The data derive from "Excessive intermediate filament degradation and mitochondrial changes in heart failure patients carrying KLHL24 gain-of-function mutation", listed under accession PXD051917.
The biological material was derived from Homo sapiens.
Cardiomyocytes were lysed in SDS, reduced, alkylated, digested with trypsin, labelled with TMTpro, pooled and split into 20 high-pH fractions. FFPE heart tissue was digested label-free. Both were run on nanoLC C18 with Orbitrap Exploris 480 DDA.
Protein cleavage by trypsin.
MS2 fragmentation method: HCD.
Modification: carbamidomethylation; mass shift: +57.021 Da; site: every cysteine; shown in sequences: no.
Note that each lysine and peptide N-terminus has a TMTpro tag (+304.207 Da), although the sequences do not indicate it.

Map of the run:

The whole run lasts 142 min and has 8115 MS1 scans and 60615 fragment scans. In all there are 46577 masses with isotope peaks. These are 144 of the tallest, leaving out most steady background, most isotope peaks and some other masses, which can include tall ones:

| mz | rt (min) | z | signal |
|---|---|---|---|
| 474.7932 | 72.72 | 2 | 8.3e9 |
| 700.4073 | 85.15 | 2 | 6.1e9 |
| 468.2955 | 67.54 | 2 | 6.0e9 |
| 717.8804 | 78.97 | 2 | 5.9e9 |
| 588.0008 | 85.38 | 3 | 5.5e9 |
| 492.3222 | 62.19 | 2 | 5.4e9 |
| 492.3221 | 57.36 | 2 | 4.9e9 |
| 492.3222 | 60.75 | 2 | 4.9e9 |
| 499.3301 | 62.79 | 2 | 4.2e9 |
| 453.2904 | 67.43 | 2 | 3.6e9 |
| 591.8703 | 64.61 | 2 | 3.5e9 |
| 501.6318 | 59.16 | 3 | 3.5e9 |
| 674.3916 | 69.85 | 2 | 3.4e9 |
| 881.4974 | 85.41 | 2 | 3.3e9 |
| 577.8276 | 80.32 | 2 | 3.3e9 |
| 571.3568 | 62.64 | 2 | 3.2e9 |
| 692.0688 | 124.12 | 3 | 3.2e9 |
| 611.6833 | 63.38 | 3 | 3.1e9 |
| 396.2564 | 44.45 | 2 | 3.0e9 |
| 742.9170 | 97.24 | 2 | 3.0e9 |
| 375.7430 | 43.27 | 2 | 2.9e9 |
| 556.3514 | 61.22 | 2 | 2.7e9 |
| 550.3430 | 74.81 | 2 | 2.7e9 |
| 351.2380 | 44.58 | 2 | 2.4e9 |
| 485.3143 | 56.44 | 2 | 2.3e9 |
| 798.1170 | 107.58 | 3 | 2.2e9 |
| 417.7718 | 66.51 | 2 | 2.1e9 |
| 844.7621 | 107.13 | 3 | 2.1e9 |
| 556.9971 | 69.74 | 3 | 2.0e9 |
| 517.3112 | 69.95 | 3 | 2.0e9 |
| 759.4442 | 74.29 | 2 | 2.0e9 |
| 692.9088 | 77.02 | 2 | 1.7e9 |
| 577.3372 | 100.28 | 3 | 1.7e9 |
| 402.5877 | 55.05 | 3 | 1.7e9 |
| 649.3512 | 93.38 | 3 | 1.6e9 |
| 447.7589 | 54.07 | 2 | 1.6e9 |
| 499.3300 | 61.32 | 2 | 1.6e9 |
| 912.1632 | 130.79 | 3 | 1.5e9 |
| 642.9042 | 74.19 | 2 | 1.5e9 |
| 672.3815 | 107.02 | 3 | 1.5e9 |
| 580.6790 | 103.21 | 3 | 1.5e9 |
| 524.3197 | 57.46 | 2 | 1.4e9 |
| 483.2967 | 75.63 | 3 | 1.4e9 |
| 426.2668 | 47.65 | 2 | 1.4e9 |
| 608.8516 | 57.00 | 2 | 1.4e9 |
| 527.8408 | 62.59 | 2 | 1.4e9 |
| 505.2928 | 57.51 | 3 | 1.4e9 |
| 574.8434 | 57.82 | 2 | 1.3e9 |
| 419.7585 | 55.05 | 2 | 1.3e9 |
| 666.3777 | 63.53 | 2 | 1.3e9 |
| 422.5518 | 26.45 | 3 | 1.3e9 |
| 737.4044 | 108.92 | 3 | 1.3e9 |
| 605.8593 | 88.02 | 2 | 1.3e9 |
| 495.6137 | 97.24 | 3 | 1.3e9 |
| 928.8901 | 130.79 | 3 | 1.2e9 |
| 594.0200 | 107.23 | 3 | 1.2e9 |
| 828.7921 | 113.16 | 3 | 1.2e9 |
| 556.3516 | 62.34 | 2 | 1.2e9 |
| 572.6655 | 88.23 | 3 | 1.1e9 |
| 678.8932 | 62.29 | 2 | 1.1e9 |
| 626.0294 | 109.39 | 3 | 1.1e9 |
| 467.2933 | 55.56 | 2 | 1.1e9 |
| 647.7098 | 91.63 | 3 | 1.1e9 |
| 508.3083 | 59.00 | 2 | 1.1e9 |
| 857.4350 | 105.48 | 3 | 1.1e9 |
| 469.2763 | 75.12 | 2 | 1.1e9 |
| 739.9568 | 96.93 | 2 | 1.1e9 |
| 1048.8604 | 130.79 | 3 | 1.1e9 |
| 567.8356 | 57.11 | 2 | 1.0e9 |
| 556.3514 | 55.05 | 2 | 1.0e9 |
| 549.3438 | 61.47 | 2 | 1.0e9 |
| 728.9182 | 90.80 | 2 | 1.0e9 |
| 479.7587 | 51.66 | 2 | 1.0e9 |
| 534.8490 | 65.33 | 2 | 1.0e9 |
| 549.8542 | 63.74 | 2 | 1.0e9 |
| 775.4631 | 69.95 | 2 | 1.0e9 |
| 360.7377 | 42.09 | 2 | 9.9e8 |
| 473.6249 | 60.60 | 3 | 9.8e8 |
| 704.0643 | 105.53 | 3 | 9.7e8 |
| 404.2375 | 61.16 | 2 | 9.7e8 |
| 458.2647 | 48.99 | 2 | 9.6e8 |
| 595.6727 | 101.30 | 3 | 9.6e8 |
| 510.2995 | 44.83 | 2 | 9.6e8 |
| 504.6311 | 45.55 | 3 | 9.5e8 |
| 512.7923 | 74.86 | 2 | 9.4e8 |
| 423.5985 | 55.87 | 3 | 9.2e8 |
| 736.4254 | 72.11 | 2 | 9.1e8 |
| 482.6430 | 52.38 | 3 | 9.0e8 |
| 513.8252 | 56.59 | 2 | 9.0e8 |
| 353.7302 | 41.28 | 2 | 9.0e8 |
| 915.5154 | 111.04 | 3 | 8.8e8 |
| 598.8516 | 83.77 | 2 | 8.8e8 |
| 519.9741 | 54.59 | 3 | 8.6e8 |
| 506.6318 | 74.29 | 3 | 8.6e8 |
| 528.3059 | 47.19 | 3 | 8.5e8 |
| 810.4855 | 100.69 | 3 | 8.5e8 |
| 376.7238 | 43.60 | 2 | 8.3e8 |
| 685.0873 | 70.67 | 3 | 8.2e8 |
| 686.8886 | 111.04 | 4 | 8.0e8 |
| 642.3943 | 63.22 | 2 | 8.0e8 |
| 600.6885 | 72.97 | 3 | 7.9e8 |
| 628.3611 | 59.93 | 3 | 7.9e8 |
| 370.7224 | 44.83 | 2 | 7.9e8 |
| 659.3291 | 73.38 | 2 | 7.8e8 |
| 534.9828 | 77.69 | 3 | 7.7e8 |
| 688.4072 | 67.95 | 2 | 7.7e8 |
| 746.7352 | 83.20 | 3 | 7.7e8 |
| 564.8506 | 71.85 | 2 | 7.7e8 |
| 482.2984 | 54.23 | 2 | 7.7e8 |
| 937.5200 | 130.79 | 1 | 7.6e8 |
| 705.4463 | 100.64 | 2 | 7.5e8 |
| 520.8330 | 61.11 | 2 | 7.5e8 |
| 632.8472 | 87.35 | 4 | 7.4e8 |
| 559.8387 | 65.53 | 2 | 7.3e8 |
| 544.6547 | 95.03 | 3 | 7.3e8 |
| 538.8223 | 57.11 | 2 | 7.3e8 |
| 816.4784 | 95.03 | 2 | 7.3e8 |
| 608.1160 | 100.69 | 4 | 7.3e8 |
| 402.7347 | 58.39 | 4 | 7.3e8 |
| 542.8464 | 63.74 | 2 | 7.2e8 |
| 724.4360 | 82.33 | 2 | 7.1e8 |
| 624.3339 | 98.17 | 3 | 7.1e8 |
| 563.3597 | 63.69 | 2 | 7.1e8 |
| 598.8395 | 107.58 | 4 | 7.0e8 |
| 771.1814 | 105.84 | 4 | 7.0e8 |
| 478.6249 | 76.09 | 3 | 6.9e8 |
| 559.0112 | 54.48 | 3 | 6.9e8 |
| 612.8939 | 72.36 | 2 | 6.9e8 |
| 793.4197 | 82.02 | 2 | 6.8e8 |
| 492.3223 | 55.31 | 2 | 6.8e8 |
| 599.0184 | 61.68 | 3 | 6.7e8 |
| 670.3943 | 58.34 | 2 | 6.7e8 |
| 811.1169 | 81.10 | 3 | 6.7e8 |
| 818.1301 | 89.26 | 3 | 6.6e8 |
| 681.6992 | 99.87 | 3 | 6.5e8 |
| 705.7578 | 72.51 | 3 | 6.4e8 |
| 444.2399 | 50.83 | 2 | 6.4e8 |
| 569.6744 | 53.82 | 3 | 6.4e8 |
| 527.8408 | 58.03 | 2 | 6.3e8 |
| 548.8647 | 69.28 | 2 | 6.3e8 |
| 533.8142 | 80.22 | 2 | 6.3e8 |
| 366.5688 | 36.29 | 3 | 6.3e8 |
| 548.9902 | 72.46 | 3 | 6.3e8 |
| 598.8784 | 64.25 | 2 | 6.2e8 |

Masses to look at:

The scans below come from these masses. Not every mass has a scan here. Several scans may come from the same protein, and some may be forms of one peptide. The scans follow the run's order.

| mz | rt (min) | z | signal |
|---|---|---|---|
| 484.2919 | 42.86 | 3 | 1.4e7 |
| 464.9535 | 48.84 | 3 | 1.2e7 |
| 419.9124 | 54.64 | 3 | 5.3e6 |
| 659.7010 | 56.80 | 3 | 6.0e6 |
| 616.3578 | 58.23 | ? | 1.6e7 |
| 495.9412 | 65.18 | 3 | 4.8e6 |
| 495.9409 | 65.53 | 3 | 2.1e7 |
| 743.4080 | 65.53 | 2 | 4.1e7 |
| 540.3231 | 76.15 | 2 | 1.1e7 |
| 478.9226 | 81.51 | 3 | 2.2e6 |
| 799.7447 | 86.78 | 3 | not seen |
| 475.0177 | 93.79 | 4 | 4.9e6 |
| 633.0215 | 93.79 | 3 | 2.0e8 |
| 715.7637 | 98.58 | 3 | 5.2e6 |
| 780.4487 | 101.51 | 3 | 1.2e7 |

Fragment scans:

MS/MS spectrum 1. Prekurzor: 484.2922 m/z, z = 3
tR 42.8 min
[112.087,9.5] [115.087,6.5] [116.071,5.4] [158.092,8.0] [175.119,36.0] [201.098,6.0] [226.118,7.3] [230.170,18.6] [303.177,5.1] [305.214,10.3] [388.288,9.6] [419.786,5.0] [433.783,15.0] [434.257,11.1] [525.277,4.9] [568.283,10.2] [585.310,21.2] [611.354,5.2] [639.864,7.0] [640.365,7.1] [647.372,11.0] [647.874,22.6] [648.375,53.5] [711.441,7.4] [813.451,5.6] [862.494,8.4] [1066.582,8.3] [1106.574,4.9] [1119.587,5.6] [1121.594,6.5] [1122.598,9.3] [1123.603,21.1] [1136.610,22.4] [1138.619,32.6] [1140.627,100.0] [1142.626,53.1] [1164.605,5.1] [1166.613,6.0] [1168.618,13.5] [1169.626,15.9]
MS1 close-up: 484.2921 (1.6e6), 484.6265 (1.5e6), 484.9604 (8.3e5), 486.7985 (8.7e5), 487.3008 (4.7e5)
Interpretation: EKPQGQR
How sure: 98%
Peak assignments: y1 (175.119); y2 (303.177); y5 (585.310); b1 (434.257); b2++ (433.783); y1-NH3 (158.092); y5-NH3 (568.283); R-NH3 immonium (112.087); whole tag (305.214)

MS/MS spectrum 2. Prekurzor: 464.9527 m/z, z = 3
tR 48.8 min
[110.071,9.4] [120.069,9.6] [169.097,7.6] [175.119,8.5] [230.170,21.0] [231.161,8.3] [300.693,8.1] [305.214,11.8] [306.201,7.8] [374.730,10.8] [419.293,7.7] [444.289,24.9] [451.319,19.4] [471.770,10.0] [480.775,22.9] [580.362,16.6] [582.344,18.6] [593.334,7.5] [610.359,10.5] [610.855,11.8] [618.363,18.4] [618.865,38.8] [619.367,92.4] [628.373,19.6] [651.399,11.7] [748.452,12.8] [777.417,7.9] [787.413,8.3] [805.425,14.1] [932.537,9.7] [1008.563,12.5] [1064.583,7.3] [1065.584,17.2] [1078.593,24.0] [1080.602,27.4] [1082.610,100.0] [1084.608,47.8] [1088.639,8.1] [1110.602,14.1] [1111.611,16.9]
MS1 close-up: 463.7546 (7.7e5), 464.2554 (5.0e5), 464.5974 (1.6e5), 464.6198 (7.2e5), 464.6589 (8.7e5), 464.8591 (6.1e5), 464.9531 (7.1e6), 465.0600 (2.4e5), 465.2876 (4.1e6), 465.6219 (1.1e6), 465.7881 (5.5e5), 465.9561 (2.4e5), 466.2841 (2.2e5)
Interpretation: RPSPAEK
How sure: 99%
Peak assignments: y1 (451.319); y2 (580.362); y3 (651.399); y4 (748.452); y4++ (374.730); y6 (932.537); b1++ (231.161); b6++ (471.770); b3-NH3 (628.373); whole tag (305.214)

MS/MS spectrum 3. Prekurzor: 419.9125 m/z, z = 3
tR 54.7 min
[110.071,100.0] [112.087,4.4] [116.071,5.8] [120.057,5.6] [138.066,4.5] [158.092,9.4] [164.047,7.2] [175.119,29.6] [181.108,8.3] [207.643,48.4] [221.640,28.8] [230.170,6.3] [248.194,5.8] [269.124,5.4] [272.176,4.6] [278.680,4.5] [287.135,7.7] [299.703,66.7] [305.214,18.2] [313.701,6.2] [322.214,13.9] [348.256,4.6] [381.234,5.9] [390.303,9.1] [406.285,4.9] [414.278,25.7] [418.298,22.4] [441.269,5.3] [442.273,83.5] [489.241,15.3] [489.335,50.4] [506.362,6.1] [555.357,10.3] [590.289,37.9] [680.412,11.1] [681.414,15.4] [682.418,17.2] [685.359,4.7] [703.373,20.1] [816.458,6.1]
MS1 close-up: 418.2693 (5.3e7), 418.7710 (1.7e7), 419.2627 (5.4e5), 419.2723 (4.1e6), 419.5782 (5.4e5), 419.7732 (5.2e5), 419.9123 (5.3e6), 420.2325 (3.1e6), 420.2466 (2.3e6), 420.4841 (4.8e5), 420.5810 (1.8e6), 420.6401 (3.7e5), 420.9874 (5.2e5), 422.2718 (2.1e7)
Interpretation: HLLTGQER
How sure: 99%
Peak assignments: y1 (175.119); y4 (489.241); y5 (590.289); y6 (703.373); y7 (816.458); b1 (442.273); b1++ (221.640); b2 (555.357); y1-NH3 (158.092); y2-NH3 (287.135); y6-H2O (685.359); a1 (414.278); H immonium (110.071); R-NH3 immonium (112.087); whole tag (305.214)

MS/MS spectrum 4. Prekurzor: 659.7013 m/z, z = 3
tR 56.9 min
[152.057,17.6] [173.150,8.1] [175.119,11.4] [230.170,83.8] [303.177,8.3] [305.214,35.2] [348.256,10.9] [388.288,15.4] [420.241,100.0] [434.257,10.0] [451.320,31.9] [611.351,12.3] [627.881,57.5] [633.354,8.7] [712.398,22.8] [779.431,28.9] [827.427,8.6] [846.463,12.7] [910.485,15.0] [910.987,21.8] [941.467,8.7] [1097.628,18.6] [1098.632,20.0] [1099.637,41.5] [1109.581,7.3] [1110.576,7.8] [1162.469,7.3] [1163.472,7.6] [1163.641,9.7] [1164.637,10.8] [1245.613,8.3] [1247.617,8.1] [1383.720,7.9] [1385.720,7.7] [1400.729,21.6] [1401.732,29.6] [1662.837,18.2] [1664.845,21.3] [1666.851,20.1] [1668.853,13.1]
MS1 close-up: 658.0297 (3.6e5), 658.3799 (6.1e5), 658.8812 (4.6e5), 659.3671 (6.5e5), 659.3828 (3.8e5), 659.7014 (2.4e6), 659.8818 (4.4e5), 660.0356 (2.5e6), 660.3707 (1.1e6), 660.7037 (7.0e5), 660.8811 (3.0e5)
Interpretation: DPSKNDTCK
How sure: 99%
Peak assignments: y1 (451.320); y2 (611.351); y3 (712.398); y4 (827.427); y5 (941.467); y8++ (779.431); b1 (420.241); b6++ (633.354); internal-PSKND (846.463); whole tag (305.214)

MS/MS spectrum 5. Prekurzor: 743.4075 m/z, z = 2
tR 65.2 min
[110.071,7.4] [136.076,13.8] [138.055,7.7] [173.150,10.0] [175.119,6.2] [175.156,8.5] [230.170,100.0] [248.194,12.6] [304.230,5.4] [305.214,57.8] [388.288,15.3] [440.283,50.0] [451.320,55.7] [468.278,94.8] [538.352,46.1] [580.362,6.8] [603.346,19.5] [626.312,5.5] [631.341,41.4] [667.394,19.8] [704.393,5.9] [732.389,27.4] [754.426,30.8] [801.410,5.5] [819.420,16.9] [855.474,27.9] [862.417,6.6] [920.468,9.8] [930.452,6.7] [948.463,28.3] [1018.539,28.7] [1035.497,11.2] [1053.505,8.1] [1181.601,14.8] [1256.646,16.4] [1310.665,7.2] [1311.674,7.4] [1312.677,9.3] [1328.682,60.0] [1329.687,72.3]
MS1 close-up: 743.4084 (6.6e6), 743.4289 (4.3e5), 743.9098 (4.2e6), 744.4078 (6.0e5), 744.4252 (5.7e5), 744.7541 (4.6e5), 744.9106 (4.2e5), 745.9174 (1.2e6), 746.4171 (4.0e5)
Interpretation: YYTSESK
How sure: 99%
Peak assignments: y1 (451.320); y2 (538.352); y3 (667.394); y4 (754.426); y5 (855.474); y6 (1018.539); b1 (468.278); b2 (631.341); b3 (732.389); b4 (819.420); b5 (948.463); b6 (1035.497); b4-H2O (801.410); b5-H2O (930.452); a1 (440.283); a2 (603.346); a3 (704.393); a5 (920.468); Y immonium (136.076); whole tag (305.214)

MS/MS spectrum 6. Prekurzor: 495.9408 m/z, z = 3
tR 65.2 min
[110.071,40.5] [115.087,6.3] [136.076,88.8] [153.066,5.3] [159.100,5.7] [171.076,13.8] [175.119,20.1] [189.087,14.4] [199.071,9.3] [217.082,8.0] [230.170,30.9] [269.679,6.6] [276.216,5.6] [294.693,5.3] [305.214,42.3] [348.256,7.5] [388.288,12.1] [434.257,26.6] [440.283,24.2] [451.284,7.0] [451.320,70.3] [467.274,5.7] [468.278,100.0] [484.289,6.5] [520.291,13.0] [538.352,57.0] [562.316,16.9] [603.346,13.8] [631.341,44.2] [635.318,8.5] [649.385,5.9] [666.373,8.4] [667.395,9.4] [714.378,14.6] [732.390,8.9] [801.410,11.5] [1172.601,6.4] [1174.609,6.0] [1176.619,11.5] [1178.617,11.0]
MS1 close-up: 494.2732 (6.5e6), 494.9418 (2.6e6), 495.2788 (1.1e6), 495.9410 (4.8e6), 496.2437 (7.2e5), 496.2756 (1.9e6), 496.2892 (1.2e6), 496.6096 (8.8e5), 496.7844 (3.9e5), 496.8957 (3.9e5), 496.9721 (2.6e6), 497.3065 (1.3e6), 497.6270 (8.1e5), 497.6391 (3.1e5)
The same neutral mass as scan 5, at another charge and at about the same time. The peaks in common include scan 5's b1, b2, b3, y1, y2 and y3.
Interpretation: YYTSESK
How sure: 99%
Peak assignments: y1 (451.320); y2 (538.352); y2++ (269.679); y3 (667.395); b1 (468.278); b2 (631.341); b3 (732.390); y3-H2O (649.385); b3-H2O (714.378); b4-H2O (801.410); a1 (440.283); a2 (603.346); internal-TS-H2O (171.076); internal-TS (189.087); internal-SE-H2O (199.071); internal-SE (217.082); Y immonium (136.076); whole tag (305.214)

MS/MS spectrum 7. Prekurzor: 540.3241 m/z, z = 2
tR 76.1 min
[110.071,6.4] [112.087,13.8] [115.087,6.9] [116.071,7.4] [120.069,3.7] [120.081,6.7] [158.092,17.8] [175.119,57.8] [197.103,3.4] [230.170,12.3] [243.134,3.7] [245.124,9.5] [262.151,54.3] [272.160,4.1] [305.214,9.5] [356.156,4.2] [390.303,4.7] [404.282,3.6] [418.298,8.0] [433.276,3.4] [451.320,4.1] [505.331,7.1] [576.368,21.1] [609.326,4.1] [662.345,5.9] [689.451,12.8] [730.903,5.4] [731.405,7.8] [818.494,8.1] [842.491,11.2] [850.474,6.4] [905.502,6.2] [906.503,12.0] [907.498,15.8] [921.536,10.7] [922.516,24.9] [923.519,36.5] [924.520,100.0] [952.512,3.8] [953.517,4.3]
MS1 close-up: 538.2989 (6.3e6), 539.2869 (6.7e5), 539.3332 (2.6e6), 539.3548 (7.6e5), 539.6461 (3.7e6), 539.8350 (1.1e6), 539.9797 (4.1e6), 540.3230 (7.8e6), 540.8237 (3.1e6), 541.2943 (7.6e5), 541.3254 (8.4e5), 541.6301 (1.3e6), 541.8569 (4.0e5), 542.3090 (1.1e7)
Interpretation: LSALESR
How sure: 90%
Alternatives: ISALESR, 5%
Peak assignments, assuming the first: y1 (175.119); y2 (262.151); y6 (662.345); b1 (418.298); b2 (505.331); b3 (576.368); b4 (689.451); b5 (818.494); y1-NH3 (158.092); y2-NH3 (245.124); a1 (390.303); internal-SAL (272.160); R-NH3 immonium (112.087); whole tag (305.214)

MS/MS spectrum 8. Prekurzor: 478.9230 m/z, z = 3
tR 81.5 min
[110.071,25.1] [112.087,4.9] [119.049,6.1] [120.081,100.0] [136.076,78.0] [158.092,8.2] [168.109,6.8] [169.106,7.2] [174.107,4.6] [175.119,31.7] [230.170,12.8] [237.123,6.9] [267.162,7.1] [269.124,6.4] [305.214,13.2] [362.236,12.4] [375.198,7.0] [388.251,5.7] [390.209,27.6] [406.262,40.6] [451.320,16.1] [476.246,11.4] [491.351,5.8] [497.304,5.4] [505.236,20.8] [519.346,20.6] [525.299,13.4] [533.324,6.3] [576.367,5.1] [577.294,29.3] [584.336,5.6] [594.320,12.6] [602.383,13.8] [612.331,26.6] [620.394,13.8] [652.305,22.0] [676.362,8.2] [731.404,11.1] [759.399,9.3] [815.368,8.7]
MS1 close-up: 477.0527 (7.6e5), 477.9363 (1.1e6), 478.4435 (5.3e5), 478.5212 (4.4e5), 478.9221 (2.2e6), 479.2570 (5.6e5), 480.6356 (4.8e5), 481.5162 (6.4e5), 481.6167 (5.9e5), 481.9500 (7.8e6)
Interpretation: TITYFDSQR
How sure: 99%
Peak assignments: y1 (175.119); y3 (390.209); y4 (505.236); y5 (652.305); y6 (815.368); b1 (406.262); b2 (519.346); b3 (620.394); y1-NH3 (158.092); b3-H2O (602.383); a2 (491.351); R-NH3 immonium (112.087); F immonium (120.081); Y immonium (136.076); whole tag (305.214)
Probable co-eluting peptide: GYSFVTTAER, charge 3, m/z 478.92; its peaks: y3 (375.198); y4 (476.246); b2 (525.299); y5 (577.294); b3 (612.331); y6 (676.362); b4 (759.399)

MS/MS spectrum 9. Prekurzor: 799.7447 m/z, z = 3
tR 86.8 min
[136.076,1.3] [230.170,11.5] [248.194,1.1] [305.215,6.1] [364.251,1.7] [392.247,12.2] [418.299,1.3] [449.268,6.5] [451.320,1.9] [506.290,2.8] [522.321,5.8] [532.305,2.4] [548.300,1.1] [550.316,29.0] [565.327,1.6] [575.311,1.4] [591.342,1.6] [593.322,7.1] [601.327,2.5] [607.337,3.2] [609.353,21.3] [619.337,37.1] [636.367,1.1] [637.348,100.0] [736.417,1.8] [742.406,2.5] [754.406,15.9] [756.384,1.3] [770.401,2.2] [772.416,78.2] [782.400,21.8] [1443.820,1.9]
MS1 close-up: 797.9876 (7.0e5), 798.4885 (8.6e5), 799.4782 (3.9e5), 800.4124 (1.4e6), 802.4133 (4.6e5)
Interpretation: GADIM[Oxidation]YTGTVDCWRK
How sure: 60%
Alternatives: none of these, 40%
Peak assignments: y1 (451.320); b3 (548.300); y6-H2O++ (575.311); Y immonium (136.076); whole tag (305.215)

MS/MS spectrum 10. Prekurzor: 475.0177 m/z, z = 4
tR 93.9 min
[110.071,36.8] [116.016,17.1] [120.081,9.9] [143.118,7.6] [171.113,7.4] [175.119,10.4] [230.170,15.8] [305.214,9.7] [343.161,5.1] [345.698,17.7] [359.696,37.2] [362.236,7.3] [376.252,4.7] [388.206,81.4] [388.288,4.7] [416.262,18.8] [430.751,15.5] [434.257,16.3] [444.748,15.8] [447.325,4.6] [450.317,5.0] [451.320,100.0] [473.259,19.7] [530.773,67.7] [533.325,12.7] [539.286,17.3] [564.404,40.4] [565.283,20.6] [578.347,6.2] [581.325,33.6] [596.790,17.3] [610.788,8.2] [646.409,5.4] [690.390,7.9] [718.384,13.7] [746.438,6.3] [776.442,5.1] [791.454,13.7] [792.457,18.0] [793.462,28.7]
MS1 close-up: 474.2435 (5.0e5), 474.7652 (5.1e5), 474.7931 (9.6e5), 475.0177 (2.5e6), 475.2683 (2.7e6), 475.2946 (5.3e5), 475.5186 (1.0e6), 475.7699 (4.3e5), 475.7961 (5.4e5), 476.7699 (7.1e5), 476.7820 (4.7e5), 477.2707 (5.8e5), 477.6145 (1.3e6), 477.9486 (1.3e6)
Interpretation: EFHGLGDCIIK
How sure: 99%
Peak assignments: y1 (451.320); y2 (564.404); b1 (434.257); b2 (581.325); b3 (718.384); b3++ (359.696); b4++ (388.206); b5++ (444.748); b6++ (473.259); b7++ (530.773); b8++ (610.788); a3 (690.390); internal-GL-CO (143.118); internal-GL (171.113); internal-GLGD (343.161); H immonium (110.071); F immonium (120.081); whole tag (305.214)

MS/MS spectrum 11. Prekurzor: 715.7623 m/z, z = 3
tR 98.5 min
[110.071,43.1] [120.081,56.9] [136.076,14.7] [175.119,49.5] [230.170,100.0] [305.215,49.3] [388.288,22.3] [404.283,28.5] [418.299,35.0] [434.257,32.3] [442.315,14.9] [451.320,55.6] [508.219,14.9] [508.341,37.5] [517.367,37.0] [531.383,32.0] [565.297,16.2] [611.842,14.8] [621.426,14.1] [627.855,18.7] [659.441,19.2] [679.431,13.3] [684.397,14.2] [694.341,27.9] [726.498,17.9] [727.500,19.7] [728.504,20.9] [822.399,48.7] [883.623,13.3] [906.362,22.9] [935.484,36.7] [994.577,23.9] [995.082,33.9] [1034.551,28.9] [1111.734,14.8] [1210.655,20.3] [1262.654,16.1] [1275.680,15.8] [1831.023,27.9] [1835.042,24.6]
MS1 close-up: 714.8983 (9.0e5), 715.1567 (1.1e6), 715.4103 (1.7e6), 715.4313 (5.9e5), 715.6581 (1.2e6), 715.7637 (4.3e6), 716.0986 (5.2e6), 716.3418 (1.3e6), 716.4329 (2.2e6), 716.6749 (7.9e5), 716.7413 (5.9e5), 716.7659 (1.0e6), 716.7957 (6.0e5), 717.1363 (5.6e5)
Interpretation: EMEQLVLDKK
How sure: 99%
Peak assignments: y1 (451.320); y2 (883.623); y2++ (442.315); y4 (1111.734); b1 (434.257); b2 (565.297); b3 (694.341); b4 (822.399); b5 (935.484); b6 (1034.551); b8 (1262.654); whole tag (305.215)

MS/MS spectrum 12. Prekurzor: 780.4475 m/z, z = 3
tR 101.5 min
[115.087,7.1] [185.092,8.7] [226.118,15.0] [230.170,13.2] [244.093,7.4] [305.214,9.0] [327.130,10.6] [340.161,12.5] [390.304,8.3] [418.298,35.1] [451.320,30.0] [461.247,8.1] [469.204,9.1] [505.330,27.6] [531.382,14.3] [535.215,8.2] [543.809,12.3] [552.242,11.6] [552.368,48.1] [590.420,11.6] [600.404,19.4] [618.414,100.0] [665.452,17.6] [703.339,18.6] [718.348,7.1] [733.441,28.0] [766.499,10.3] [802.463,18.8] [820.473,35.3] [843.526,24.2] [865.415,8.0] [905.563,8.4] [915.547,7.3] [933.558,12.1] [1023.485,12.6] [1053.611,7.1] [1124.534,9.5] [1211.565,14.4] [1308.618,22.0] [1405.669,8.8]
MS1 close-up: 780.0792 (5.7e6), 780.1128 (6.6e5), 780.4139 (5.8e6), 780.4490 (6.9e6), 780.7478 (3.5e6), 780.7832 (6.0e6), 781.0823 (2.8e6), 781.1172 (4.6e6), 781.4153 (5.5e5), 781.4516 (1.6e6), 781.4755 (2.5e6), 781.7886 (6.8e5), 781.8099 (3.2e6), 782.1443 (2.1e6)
Interpretation: LSLPQNETVADTTLTK
How sure: 99%
Peak assignments: y1 (451.320); y2 (552.368); y3 (665.452); y4 (766.499); y7 (1053.611); b1 (418.298); b2 (505.330); b3 (618.414); b5 (843.526); b3-H2O (600.404); a1 (390.304); a3 (590.420); internal-PQ (226.118); internal-NE (244.093); internal-PQN (340.161); internal-PQNE (469.204); whole tag (305.214)
Probable co-eluting peptide: LLSDSLPPSTGTFQEAQSR, charge 3, m/z 780.08; its peaks: y4 (461.247); b2 (531.382); y6 (718.348); b4 (733.441); b5 (820.473); y7 (865.415); b6 (933.558); y9 (1023.485); y10 (1124.534); y11 (1211.565); y12 (1308.618); y13 (1405.669)

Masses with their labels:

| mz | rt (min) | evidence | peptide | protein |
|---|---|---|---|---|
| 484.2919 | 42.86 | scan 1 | EKPQGQR | EML4 |
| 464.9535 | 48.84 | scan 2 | RPSPAEK | EML4 |
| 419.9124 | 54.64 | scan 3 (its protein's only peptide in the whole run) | HLLTGQER | PTPN21 (rests on one peptide) |
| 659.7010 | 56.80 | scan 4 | DPSKNDTCK | CYB5B |
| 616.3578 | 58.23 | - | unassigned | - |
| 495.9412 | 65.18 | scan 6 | YYTSESK | CYB5B |
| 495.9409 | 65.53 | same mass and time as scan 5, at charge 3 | YYTSESK | CYB5B |
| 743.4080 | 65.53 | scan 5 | YYTSESK | CYB5B |
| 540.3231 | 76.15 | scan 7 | LSALESR | EML4 (or a close relative) |
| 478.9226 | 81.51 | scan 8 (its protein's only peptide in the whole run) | TITYFDSQR | SENP3 (rests on one peptide) |
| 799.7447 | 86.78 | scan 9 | GADIM[Oxidation]YTGTVDCWRK (uncertain) | SLC25A4 (or a close relative), if the peptide is right |
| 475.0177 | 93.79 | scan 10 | EFHGLGDCIIK | SLC25A4 |
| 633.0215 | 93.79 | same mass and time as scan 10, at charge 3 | EFHGLGDCIIK | SLC25A4 |
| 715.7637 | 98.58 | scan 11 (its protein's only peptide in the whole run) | EMEQLVLDKK | SYAP1 (rests on one peptide) |
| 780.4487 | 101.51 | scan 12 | LSLPQNETVADTTLTK | EML4 |

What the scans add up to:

- Scans 1, 2, 7 and 12: 4 peptides of Echinoderm microtubule-associated protein-like 4 (EML4, Q9HC35). These scans cover residues 24-30, 120-126, 174-180 and 868-883 of its 981 residues. 1 of the peptides could also come from a close relative.
- Scans 4, 5 and 6: 2 peptides of Cytochrome b5 type B (CYB5B, O43169). These scans cover residues 112-120 and 142-148 of its 150 residues.